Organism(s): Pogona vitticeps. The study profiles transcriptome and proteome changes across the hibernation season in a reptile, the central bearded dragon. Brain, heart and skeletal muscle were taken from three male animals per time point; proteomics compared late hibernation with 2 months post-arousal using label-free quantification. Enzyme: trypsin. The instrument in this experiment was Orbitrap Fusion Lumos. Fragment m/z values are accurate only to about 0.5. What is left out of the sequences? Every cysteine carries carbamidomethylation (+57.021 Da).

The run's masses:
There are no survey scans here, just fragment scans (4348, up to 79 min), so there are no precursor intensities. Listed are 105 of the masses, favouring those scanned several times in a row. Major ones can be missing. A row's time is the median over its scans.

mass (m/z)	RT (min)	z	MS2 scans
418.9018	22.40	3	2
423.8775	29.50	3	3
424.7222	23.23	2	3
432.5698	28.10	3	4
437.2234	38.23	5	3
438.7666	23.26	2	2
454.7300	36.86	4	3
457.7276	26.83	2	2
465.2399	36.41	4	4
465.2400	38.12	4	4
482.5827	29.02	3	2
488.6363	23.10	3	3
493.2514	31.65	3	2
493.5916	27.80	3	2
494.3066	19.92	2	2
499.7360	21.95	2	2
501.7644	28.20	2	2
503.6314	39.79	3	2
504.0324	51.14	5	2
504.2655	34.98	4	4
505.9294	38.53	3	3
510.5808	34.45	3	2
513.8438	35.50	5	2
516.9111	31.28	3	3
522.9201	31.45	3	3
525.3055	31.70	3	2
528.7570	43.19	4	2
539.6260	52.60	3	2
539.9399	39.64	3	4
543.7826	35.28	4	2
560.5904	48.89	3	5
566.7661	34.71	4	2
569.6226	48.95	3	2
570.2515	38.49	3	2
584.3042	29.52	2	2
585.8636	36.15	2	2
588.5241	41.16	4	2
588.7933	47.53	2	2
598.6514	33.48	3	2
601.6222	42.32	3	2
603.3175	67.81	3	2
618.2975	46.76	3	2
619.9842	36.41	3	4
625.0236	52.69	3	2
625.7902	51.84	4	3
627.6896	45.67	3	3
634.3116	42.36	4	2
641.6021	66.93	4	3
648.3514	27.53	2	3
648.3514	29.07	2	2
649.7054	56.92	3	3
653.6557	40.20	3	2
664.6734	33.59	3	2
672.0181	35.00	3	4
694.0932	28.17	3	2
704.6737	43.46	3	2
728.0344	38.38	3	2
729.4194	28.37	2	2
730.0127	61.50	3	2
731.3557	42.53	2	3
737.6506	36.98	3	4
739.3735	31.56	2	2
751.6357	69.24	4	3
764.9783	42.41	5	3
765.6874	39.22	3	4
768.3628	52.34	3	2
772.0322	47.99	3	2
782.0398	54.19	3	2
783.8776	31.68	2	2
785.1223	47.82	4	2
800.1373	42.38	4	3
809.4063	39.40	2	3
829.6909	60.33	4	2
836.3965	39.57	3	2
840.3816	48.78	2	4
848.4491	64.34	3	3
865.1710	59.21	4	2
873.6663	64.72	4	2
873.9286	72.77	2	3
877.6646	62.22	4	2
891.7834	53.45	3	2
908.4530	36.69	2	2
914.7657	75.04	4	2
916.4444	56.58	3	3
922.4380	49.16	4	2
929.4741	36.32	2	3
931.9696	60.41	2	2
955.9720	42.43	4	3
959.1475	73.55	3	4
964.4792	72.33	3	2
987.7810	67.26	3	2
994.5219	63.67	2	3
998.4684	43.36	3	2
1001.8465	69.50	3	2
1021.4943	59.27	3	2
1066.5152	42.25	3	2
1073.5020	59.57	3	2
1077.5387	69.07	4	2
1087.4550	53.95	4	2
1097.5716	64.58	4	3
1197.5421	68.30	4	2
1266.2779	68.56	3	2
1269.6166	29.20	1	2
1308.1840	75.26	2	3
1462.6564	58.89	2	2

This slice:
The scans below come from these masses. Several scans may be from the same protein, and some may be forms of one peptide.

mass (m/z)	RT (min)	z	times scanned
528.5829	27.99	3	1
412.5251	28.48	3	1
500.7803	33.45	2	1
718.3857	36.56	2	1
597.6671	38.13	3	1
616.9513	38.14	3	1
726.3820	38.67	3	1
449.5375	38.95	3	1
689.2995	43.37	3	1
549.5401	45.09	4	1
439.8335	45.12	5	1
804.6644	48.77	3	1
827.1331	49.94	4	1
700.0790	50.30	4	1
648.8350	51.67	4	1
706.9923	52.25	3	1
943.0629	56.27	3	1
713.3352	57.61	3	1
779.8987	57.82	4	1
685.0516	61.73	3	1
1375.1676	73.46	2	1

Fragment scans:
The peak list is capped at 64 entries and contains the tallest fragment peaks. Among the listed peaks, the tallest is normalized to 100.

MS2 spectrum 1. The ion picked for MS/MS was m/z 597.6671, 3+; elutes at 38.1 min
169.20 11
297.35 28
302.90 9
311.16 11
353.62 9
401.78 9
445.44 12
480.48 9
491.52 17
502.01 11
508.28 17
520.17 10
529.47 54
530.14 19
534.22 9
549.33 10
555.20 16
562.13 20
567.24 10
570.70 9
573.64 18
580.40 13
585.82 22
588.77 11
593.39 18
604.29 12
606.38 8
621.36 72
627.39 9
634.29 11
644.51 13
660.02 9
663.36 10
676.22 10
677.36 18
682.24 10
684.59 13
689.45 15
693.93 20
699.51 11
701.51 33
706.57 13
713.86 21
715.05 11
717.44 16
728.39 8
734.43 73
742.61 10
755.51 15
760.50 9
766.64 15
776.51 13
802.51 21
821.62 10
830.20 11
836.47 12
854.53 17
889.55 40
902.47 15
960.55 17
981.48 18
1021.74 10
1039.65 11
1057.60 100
ID: GAHQNIIPASTGAAKAVGK
Confidence: 99%
Ion assignments:
| m/z | ion |
|---|---|
| 1057.60 | y12 |
| 734.43 | b7 |
| 621.36 | b6 |
| 529.47 | y12++ |
| 889.55 | y10 |
| 701.51 | y8 |
| 585.82 | y13++ |
| 802.51 | y9 |
| 593.39 | a6 |
| 960.55 | y11 |
| 508.28 | b5 |
| 717.44 | b7-NH3 |
| 902.47 | b9 |
| 644.51 | y7 |
| 445.44 | y10++ |
| 604.29 | b6-NH3 |
| 699.51 | y15++ |
| 311.16 | b6++ |
| 401.78 | y9++ |
| 627.39 | y7-NH3 |

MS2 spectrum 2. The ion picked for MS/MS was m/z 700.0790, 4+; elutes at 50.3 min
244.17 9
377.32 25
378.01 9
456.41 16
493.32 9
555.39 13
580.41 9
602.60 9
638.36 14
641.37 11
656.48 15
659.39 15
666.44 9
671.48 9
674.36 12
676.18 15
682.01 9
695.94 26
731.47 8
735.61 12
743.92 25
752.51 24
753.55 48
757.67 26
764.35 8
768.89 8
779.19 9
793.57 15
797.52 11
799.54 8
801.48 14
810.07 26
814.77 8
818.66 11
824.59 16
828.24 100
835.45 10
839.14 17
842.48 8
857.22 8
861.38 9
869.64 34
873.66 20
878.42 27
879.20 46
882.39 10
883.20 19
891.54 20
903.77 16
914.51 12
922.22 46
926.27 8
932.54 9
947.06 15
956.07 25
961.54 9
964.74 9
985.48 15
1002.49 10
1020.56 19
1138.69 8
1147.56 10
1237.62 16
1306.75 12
ID: VWTSGQVEEYDLDADDSRVEMKPK
Confidence: 99%
Ion assignments:
| m/z | ion |
|---|---|
| 869.64 | y7-H2O or b8-H2O |
| 810.07 | y14++ |
| 956.07 | y16++ or b17++ |
| 752.51 | y13++ |
| 891.54 | y15++ |
| 1020.56 | y17++ |
| 947.06 | b17-H2O++ or y16-H2O++ |
| 659.39 | b6 |
| 797.52 | b14++ |
| 641.37 | b6-H2O |
| 244.17 | y2 |
| 731.47 | y6 |

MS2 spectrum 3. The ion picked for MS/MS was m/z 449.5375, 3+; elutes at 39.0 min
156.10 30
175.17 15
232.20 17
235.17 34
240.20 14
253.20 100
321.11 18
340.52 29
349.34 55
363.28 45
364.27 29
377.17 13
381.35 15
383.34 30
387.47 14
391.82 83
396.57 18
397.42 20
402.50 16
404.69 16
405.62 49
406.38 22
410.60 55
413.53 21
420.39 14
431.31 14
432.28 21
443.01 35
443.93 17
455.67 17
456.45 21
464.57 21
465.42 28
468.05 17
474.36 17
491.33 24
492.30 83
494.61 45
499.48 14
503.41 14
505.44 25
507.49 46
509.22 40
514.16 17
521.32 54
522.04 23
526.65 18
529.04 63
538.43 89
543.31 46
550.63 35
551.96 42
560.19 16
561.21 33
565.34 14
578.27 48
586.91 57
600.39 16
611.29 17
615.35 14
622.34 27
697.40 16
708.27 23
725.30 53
ID: CCKEFLQQPH
Confidence: 99%
Ion assignments:
| m/z | ion |
|---|---|
| 253.20 | y2 |
| 725.30 | b5 |
| 578.27 | b4 |
| 363.28 | b5++ |
| 509.22 | y4 |
| 235.17 | y2-H2O |
| 561.21 | b4-NH3 |
| 156.10 | y1 |
| 622.34 | y5 |
| 321.11 | b2 |
| 560.19 | b4-H2O |
| 381.35 | y3 |

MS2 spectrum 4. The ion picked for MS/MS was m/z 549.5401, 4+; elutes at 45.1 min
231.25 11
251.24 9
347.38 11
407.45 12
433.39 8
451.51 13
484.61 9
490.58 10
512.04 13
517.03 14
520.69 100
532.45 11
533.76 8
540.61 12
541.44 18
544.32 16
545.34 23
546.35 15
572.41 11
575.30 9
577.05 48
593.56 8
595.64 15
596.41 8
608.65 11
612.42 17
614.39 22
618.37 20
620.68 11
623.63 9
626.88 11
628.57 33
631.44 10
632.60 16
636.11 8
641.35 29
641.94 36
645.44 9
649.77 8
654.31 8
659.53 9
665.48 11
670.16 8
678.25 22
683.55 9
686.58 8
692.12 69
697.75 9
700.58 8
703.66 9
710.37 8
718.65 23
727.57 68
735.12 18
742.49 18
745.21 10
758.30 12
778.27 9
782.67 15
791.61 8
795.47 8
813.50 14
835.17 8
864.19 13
ID: LHTVYQATELPETHRMLR
Confidence: 99%
Ion assignments:
| m/z | ion |
|---|---|
| 520.69 | y8++ |
| 692.12 | y11++ or b12++ |
| 727.57 | y12++ |
| 577.05 | y9++ |
| 641.35 | y10++ |
| 614.39 | b5 |
| 742.49 | b6 or b13++ |
| 813.50 | y6 or b7 |
| 407.45 | b7++ or y6++ |
| 251.24 | b2 |
| 791.61 | y13++ |

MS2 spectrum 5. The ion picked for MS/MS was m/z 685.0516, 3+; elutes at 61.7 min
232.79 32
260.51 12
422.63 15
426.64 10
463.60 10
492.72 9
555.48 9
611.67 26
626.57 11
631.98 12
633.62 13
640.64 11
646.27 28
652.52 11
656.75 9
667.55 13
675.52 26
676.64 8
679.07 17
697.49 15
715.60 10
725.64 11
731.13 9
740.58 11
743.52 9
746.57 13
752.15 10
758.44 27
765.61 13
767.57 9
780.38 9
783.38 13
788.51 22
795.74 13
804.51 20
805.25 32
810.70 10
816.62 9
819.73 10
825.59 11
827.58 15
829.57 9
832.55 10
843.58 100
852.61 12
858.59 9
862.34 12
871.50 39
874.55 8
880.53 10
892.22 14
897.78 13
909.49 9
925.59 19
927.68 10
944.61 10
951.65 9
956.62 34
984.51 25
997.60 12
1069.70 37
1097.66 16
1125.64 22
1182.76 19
ID: CVADPGTGLILLPLTDKAAK
Confidence: 99%
Ion assignments:
| m/z | ion |
|---|---|
| 843.58 | y8 |
| 871.50 | b9 |
| 1069.70 | y10 |
| 956.62 | y9 |
| 758.44 | b8 |
| 984.51 | b10 |
| 804.51 | y16++ |
| 1182.76 | y11 |
| 1097.66 | b11 |
| 897.78 | y18++ |
| 746.57 | y7 |
| 862.34 | y17++ |
| 825.59 | y8-H2O |
| 492.72 | b10++ |

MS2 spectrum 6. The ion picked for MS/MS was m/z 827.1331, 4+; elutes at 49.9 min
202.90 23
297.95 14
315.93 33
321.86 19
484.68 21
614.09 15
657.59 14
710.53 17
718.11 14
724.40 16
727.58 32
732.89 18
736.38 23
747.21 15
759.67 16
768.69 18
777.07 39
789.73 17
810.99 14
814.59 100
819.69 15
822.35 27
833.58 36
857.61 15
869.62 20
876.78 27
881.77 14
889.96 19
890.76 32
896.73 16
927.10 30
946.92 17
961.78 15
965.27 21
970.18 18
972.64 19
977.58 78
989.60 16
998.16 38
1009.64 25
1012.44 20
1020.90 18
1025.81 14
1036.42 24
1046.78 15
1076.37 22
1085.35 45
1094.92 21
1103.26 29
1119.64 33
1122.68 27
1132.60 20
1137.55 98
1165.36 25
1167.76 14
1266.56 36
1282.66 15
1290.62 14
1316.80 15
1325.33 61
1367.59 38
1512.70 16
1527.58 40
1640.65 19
ID: NSLVDKPFAAKEDHLLCTECYSNEYSSK
Confidence: 90%
Ion assignments:
| m/z | ion |
|---|---|
| 814.59 | y7 |
| 1137.55 | y9 |
| 977.58 | y8 |
| 1325.33 | y22++ |
| 1085.35 | b19++ |
| 1527.58 | y12 |
| 777.07 | b14++ |
| 998.16 | y25+++ |
| 1367.59 | y11 |
| 1266.56 | y10 |
| 833.58 | b15++ |
| 727.58 | y6 |
| 1165.36 | b20++ |
| 736.38 | b7-H2O |
| 1076.37 | b19-H2O++ |
| 972.64 | b9 |
| 1640.65 | y13 |
| 889.96 | b16++ |
| 1020.90 | b18++ |
| 970.18 | b17++ |
| 1282.66 | b12-H2O |
| 1167.76 | y19++ |
| 657.59 | b6 |

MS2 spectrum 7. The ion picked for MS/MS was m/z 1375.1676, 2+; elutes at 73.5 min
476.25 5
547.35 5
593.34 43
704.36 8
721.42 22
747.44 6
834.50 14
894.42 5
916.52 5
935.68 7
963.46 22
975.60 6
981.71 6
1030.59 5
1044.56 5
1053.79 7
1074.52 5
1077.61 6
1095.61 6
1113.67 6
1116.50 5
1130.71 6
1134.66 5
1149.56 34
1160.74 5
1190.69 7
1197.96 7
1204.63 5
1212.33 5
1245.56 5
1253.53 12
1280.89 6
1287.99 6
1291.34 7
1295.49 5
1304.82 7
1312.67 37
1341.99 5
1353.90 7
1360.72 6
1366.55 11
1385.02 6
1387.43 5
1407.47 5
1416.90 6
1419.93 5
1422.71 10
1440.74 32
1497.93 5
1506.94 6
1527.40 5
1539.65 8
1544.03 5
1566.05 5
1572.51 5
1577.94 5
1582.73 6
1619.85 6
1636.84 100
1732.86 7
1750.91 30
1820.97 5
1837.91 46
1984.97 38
ID: ASYSGVSLFSNPVQYWEIQPSSFR
Confidence: 99%
Ion assignments:
| m/z | ion |
|---|---|
| 1636.84 | y13 |
| 1837.91 | y15 |
| 593.34 | y5 |
| 1984.97 | y16 |
| 1312.67 | y10 |
| 1149.56 | y9 |
| 1440.74 | y11 |
| 1750.91 | y14 |
| 721.42 | y6 |
| 963.46 | y8 |
| 834.50 | y7 |
| 1422.71 | y11-H2O |
| 1539.65 | y12 |
| 704.36 | y6-NH3 |
| 1732.86 | y14-H2O |
| 1619.85 | y13-NH3 |
| 1113.67 | b11 |
| 1095.61 | b11-H2O |
| 747.44 | b8-H2O |
| 1582.73 | b15-H2O |
| 547.35 | b6-H2O |
| 1820.97 | y15-NH3 |
| 894.42 | b9-H2O |

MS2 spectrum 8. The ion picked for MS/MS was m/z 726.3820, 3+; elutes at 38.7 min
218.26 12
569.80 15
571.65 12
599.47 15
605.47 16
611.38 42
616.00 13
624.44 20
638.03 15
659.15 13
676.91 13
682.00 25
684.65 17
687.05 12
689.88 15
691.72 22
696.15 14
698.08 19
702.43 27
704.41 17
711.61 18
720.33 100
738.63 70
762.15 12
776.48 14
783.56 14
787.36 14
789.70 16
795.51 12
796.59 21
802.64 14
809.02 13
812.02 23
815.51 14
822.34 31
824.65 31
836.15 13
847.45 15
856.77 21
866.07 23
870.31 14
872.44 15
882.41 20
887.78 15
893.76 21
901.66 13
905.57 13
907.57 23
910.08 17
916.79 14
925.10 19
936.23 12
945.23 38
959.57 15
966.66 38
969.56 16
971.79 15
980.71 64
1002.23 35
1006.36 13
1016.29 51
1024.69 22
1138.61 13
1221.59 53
ID: AWRDGRGAHQNIIPASTGAAK
Confidence: 99%
Ion assignments:
| m/z | ion |
|---|---|
| 720.33 | precursor-H2O+++ |
| 738.63 | b13++ |
| 980.71 | b19++ |
| 1016.29 | b20++ |
| 611.38 | b17+++ |
| 945.23 | b18++ |
| 824.65 | y17++ |
| 822.34 | b15++ |
| 702.43 | y8 |
| 682.00 | b12++ |
| 866.07 | b16++ |
| 907.57 | b17-H2O++ |
| 796.59 | y16++ |
| 882.41 | y18++ |
| 605.47 | y7 |
| 689.88 | y14++ |
| 870.31 | b8 |
| 916.79 | b17++ |
| 787.36 | b14++ or y16-H2O++ |
| 815.51 | y9 |
| 218.26 | y2 |

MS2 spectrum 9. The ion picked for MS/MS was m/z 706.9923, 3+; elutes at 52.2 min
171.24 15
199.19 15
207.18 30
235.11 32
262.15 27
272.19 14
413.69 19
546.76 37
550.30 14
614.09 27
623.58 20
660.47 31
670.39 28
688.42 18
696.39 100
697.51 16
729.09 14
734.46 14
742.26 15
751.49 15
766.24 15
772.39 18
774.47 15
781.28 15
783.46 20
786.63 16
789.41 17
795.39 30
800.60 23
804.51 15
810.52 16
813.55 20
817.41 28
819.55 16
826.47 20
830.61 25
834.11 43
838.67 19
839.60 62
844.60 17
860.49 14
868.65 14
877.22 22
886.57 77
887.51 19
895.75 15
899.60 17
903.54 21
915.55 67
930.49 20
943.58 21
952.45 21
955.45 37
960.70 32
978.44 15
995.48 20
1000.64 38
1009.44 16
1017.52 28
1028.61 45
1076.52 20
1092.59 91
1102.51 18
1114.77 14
ID: SFIPKDSQNFCVPCYEK
Confidence: 99%
Ion assignments:
| m/z | ion |
|---|---|
| 696.39 | y5 |
| 886.57 | y14++ |
| 955.45 | y7 |
| 235.11 | b2 |
| 207.18 | a2 |
| 795.39 | y6 |
| 1017.52 | b9 |
| 670.39 | b6-H2O |
| 903.54 | b8 |
| 1102.51 | y8 |
| 688.42 | b6 |
| 697.51 | y5 13C |

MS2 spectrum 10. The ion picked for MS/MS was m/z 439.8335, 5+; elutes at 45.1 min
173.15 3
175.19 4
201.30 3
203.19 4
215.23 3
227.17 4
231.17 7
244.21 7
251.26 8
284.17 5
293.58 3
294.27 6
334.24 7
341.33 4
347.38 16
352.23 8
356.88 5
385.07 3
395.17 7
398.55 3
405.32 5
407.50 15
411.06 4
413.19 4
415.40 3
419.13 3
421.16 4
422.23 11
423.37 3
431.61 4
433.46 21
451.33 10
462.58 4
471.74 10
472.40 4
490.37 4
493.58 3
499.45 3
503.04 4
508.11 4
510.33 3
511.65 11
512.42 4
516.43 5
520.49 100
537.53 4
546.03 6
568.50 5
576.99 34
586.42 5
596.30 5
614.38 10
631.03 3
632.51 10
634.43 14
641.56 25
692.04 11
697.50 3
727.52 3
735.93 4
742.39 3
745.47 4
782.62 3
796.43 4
The same neutral mass as scan 4, at another charge and at about the same time. The peaks in common include scan 4's b2, b5, y8++, y9++ and y10++.
ID: LHTVYQATELPETHRMLR
Confidence: 99%
Ion assignments:
| m/z | ion |
|---|---|
| 520.49 | y8++ |
| 576.99 | y9++ |
| 641.56 | y10++ |
| 407.50 | b7++ or y6++ |
| 692.04 | y11++ or b12++ |
| 451.33 | b4 |
| 471.74 | y7++ |
| 632.51 | y10-H2O++ |
| 614.38 | b5 |
| 352.23 | b3 |
| 251.26 | b2 |
| 175.19 | y1 |

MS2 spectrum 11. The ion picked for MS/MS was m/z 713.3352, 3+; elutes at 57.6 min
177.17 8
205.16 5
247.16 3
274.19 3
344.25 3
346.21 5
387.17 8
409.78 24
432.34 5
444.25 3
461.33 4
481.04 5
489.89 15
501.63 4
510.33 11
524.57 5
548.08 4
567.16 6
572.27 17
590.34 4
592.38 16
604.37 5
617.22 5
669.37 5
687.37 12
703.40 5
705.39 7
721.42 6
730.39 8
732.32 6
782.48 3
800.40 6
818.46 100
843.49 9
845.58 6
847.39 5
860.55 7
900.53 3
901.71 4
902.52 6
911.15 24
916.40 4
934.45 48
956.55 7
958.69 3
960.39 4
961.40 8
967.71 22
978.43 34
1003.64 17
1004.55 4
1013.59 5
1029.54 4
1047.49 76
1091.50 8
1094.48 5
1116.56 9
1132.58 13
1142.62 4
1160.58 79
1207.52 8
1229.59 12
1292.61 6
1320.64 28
ID: GFLTERDDILCPECGKDI
Confidence: 99%
Ion assignments:
| m/z | ion |
|---|---|
| 818.46 | y7 |
| 1160.58 | b10 |
| 1047.49 | b9 |
| 934.45 | b8 |
| 978.43 | y8 |
| 1320.64 | b11 |
| 409.78 | y7++ |
| 911.15 | y15++ |
| 967.71 | y16++ |
| 572.27 | b10-NH3++ or b10-H2O++ |
| 592.38 | y5 |
| 489.89 | y8++ |
| 1132.58 | a10 |
| 687.37 | b6-NH3 |
| 177.17 | a2 |
| 961.40 | y8-NH3 |
| 1091.50 | y9 |
| 860.55 | y14++ |
| 721.42 | y6 |
| 800.40 | y7-H2O |
| 205.16 | b2 |
| 432.34 | y4 |
| 703.40 | y6-H2O |
| 916.40 | b8-H2O |
| 1029.54 | b9-H2O |
| 960.39 | y8-H2O |
| 1142.62 | b10-H2O |
| 247.16 | y2 |

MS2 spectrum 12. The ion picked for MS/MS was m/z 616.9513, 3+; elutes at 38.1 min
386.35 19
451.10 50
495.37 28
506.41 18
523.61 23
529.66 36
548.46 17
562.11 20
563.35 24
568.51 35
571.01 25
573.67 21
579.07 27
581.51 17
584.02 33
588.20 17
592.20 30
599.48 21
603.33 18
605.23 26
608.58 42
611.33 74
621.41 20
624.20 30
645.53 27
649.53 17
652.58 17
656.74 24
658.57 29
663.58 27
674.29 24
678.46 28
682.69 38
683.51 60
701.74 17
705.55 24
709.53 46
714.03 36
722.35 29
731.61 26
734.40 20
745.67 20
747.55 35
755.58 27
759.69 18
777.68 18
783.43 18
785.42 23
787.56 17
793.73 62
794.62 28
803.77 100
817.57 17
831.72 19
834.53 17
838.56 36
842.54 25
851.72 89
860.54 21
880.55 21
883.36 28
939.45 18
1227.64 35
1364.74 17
ID: FDCHYCKETLYGKK
Confidence: 99%
Ion assignments:
| m/z | ion |
|---|---|
| 851.72 | y13++ |
| 611.33 | precursor-H2O+++ |
| 793.73 | y12++ |
| 709.53 | y6 |
| 608.58 | y5 |
| 838.56 | y7 |
| 529.66 | y12+++ |
| 714.03 | y11++ |
| 495.37 | y4 |
| 883.36 | b6 |
| 645.53 | y10++ |
| 571.01 | b8++ |
| 621.41 | b9++ |
| 506.41 | b7++ |
| 759.69 | b11++ |

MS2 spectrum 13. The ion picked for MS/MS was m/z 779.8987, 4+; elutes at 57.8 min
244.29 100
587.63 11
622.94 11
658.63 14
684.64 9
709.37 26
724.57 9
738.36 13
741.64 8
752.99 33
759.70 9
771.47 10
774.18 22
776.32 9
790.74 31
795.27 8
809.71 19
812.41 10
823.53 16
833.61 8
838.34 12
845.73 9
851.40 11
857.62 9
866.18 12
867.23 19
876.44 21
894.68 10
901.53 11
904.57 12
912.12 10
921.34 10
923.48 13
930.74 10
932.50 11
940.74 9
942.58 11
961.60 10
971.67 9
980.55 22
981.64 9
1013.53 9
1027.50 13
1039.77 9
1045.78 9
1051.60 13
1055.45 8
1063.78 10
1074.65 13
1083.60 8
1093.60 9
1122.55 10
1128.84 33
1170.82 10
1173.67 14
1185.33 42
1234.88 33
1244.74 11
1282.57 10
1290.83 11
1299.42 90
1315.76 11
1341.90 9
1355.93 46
ID: LKKEGGQYGLVAACAAGGQGHAMLVELYPQ
Confidence: 99%
Ion assignments:
| m/z | ion |
|---|---|
| 244.29 | y2 |
| 1299.42 | b26++ |
| 1355.93 | b27++ |
| 1185.33 | b24++ |
| 752.99 | b23+++ |
| 1128.84 | b23++ |
| 1234.88 | b25++ |
| 790.74 | b24+++ |
| 709.37 | b22+++ |
| 774.18 | b15++ |
| 809.71 | b16++ |
| 658.63 | b13++ |
| 1173.67 | b11 |
| 738.36 | b14++ |
| 1074.65 | b10 |
| 1027.50 | b21++ |
| 904.57 | b8 |
| 838.34 | b17++ |
| 622.94 | b12++ |
| 587.63 | b11++ |
| 901.53 | y17++ |
| 1244.74 | b12 |
| 1315.76 | b13 |
| 961.60 | b9 |
| 930.74 | b19++ |
| 857.62 | b18-H2O++ |

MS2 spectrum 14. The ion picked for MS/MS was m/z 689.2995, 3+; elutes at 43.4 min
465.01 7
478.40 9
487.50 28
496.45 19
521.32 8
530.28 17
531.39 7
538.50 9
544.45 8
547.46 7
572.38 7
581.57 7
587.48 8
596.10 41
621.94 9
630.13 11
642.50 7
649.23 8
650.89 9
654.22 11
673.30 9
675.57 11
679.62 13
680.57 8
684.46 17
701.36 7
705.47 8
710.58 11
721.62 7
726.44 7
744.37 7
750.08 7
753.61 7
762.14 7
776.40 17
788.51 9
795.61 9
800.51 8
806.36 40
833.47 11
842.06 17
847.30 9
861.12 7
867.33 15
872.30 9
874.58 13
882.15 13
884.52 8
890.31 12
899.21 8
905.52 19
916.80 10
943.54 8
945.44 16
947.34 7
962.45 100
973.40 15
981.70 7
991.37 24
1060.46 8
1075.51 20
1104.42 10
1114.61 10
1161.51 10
ID: SCRCPDNTIGVDCIERN
Confidence: 90%
Ion assignments:
| m/z | ion |
|---|---|
| 962.45 | y8 |
| 806.36 | y6 |
| 991.37 | b8 |
| 1075.51 | y9 |
| 496.45 | b8++ |
| 905.52 | y7 |
| 776.40 | b6 |
| 945.44 | y8-NH3 |
| 973.40 | b8-H2O |
| 890.31 | b7 |
| 1161.51 | b10 |
| 1104.42 | b9 |
| 621.94 | b11-H2O++ |
| 872.30 | b7-H2O |
| 673.30 | y5-H2O |
| 538.50 | y9++ |
| 572.38 | b10-H2O++ |

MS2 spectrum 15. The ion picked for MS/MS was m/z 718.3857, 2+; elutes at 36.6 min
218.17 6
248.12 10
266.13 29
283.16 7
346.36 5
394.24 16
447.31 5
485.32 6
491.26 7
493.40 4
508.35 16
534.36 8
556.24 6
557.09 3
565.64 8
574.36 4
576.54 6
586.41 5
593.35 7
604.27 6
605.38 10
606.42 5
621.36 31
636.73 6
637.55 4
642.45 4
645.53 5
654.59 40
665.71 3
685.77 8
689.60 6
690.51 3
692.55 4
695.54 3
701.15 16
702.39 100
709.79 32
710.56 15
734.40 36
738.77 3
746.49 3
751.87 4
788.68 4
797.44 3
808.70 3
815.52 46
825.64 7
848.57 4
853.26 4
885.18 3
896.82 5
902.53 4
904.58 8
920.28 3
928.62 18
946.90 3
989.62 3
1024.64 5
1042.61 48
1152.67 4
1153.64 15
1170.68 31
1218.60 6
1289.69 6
Against scan 1, the neutral mass is about 355.22 Da lighter. The peaks in common include scan 1's b5, b6, b7 and b9. Moved by the same mass: that scan's y8 to 346.36 (y4 here), y9 to 447.31 (y5 here), y10 to 534.36 (y6 here), y11 to 605.38 (y7 here), y12 to 702.39 (y8 here).
ID: GAHQNIIPASTGAAK
Confidence: 99%
Ion assignments:
| m/z | ion |
|---|---|
| 702.39 | y8 |
| 1042.61 | y11 |
| 815.52 | y9 |
| 654.59 | y13++ |
| 734.40 | b7 |
| 709.79 | precursor-H2O++ |
| 621.36 | b6 |
| 1170.68 | y12 |
| 266.13 | b3 |
| 928.62 | y10 |
| 394.24 | b4 |
| 508.35 | b5 |
| 1153.64 | y12-NH3 |
| 605.38 | y7 |
| 248.12 | b3-H2O |
| 534.36 | y6 |
| 593.35 | a6 |
| 491.26 | b5-NH3 |
| 1218.60 | b13 |
| 218.17 | y2 |
| 604.27 | b6-NH3 |
| 1289.69 | b14 |
| 346.36 | y4 |
| 447.31 | y5 |
| 1024.64 | y11-H2O |
| 606.42 | y7 13C |
| 902.53 | b9 |
| 1152.67 | y12-H2O |
| 797.44 | y9-H2O |
| 989.62 | b10 |

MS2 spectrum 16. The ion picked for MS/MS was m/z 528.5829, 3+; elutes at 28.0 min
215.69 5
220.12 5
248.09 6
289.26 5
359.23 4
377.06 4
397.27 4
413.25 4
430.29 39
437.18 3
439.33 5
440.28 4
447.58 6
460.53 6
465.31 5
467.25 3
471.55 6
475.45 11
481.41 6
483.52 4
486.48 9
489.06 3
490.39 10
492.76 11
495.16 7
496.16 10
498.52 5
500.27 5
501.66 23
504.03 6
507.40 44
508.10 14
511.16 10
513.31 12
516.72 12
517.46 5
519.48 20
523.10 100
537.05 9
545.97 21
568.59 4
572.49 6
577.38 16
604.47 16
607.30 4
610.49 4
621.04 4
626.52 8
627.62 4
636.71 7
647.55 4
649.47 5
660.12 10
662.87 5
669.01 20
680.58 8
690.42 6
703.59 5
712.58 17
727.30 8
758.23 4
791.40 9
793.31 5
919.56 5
ID: CSECKKTIM[Oxidation]PGTR
Confidence: 99%
Ion assignments:
| m/z | ion |
|---|---|
| 430.29 | y4 |
| 669.01 | y11++ |
| 712.58 | y12++ |
| 577.38 | y5 |
| 604.47 | y10++ |
| 475.45 | y12+++ |
| 791.40 | y7 |
| 537.05 | b4 |
| 626.52 | b10++ |
| 690.42 | y6 |
| 248.09 | b2 |
| 220.12 | a2 |
| 919.56 | y8 |
| 793.31 | b6 |
| 377.06 | b3 |
| 413.25 | y4-NH3 |

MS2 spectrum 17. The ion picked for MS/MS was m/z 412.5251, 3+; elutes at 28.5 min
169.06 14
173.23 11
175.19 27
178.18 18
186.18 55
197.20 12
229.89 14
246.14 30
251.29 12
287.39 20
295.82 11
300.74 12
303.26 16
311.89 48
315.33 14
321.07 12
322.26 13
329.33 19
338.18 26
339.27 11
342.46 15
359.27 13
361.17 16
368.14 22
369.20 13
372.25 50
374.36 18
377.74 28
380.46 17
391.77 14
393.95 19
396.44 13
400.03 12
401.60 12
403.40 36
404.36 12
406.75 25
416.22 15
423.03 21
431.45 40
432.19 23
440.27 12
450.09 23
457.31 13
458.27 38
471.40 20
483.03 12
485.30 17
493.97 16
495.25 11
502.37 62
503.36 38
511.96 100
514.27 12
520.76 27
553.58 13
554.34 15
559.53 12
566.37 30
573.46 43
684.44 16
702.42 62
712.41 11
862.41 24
ID: NVCCEAAQKR
Confidence: 99%
Ion assignments:
| m/z | ion |
|---|---|
| 511.96 | y8++ |
| 502.37 | y4 |
| 702.42 | y6 |
| 186.18 | a2 |
| 573.46 | y5 |
| 431.45 | y3 |
| 458.27 | b8-H2O++ |
| 403.40 | b7++ |
| 175.19 | y1 |
| 406.75 | precursor-H2O+++ |
| 862.41 | y7 |
| 287.39 | y5++ |
| 485.30 | y4-NH3 |
| 303.26 | y2 |

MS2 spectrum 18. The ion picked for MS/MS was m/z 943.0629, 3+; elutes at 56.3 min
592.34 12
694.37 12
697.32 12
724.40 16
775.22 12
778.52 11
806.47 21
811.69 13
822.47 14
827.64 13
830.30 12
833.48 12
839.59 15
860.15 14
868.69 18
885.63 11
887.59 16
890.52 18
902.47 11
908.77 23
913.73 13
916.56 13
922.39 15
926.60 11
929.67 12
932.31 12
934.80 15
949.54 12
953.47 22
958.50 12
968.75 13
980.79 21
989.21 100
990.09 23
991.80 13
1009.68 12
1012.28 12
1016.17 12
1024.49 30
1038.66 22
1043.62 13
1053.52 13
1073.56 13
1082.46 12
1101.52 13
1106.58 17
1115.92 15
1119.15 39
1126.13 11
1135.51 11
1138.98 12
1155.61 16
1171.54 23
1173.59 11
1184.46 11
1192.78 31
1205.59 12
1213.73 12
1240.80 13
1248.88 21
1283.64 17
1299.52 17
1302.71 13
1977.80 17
ID: DSQNFCVPCYEKQFAMQCVQCK
Confidence: 99%
Ion assignments:
| m/z | ion |
|---|---|
| 989.21 | y15++ |
| 1024.49 | y8 |
| 1171.54 | y9 |
| 1038.66 | y16++ |
| 953.47 | y7 |
| 1299.52 | y10 |
| 822.47 | y6 |
| 833.48 | b7-H2O or y19+++ |
| 694.37 | y5 |
| 592.34 | b5 |
| 902.47 | b14++ |

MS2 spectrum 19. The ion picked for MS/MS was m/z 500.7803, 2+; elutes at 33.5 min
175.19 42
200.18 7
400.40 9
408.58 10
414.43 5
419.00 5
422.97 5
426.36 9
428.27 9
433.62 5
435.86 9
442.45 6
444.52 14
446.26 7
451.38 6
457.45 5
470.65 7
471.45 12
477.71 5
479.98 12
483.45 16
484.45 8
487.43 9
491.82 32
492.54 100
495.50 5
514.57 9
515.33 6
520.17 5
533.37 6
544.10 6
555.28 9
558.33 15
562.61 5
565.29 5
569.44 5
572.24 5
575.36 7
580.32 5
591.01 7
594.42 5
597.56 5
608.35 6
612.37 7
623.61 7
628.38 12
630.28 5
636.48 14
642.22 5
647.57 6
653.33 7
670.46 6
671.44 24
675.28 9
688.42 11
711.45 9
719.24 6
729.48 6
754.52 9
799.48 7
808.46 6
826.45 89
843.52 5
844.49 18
ID: RDAVVAVDR
Confidence: 65%
Competing matches: other (confidence 35%)
Ion assignments:
| m/z | ion |
|---|---|
| 826.45 | b8 |
| 175.19 | y1 |
| 491.82 | precursor-H2O++ |
| 844.49 | y8 |
| 711.45 | b7 |
| 612.37 | b6 |
| 729.48 | y7 |
| 808.46 | b8-H2O |
| 594.42 | b6-H2O |

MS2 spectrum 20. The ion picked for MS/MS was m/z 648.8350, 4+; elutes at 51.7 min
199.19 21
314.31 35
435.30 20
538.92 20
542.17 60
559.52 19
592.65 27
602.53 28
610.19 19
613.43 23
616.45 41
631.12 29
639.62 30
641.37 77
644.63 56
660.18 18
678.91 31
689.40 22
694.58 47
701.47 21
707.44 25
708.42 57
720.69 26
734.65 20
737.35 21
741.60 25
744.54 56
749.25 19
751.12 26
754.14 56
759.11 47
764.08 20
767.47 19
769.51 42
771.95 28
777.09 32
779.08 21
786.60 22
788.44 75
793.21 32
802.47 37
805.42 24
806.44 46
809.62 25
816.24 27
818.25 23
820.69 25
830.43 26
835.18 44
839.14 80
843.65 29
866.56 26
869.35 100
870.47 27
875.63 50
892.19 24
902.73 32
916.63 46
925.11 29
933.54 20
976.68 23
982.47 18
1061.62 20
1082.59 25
ID: unknown

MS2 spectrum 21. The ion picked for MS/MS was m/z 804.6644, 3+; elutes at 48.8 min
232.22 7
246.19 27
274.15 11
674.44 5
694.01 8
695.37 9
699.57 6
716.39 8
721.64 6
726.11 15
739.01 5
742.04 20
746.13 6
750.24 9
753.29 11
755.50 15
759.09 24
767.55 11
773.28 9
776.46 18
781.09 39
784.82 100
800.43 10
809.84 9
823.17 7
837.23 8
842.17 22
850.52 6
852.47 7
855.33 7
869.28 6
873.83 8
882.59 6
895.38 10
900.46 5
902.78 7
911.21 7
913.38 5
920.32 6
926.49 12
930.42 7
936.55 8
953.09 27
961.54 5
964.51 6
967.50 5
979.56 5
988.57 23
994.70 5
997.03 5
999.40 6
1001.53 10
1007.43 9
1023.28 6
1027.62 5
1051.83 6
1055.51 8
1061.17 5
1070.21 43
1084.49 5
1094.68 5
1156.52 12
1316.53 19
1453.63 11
ID: CIYAGGSSYHCTCLSGFSGDGR
Confidence: 99%
Ion assignments:
| m/z | ion |
|---|---|
| 1070.21 | y20++ |
| 953.09 | y18++ |
| 246.19 | a2 or y5++ |
| 759.09 | b13++ |
| 988.57 | y19++ |
| 1316.53 | y12 |
| 1156.52 | y11 |
| 274.15 | b2 |
| 1453.63 | y13 |
| 895.38 | y9 |
| 750.24 | b13-H2O++ |
| 695.37 | y7 |
| 1055.51 | y10 |
| 852.47 | y15++ |
| 232.22 | y2 |
| 850.52 | b15-H2O++ |
| 961.54 | b17++ |
| 979.56 | y19-H2O++ |

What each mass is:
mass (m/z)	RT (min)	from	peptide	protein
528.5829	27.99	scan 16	CSECKKTIM[Oxidation]PGTR	FHL2
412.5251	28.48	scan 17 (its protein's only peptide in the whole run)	NVCCEAAQKR	RPE (rests on one peptide)
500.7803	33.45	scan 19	RDAVVAVDR (uncertain)	NID1, if the peptide is right
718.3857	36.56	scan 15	GAHQNIIPASTGAAK	GAPDHS
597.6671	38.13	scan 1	GAHQNIIPASTGAAKAVGK	GAPDHS
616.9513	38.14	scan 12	FDCHYCKETLYGKK	FHL2
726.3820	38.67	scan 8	AWRDGRGAHQNIIPASTGAAK	GAPDHS
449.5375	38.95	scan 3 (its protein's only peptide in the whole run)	CCKEFLQQPH	ACP1 (rests on one peptide)
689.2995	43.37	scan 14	SCRCPDNTIGVDCIERN	NID1
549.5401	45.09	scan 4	LHTVYQATELPETHRMLR	ACADS
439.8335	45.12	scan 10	LHTVYQATELPETHRMLR	ACADS
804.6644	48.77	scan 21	CIYAGGSSYHCTCLSGFSGDGR	NID1
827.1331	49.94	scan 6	NSLVDKPFAAKEDHLLCTECYSNEYSSK	FHL2
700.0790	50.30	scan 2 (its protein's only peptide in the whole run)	VWTSGQVEEYDLDADDSRVEMKPK	AQP1 (rests on one peptide)
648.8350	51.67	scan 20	not assigned	-
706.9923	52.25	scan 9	SFIPKDSQNFCVPCYEK	FHL2
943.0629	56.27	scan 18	DSQNFCVPCYEKQFAMQCVQCK	FHL2
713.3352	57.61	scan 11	GFLTERDDILCPECGKDI	FHL2
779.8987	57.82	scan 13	LKKEGGQYGLVAACAAGGQGHAMLVELYPQ	HADHB
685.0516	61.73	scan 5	CVADPGTGLILLPLTDKAAK	PLEC
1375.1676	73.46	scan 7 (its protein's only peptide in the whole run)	ASYSGVSLFSNPVQYWEIQPSSFR	DCN (rests on one peptide)

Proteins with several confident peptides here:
- Scans 1, 8 and 15: 3 peptides of Glyceraldehyde-3-phosphate dehydrogenase (GAPDHS, A0A6J0V3V3). These scans cover residues 270-294 of its 412 residues.
- Scans 6, 9, 11, 12, 16 and 18: 6 peptides of Four and a half LIM domains protein 2 (FHL2, A0A6J0STJ7). These scans cover residues 5-18, 73-113, 140-166 and 262-279 of its 279 residues.
- Scans 14 and 21: 2 peptides of Nidogen-1 (NID1, A0A6J0T6Z0). These scans cover residues 772-793 and 1222-1238 of its 1238 residues. Scan 19 may belong here too.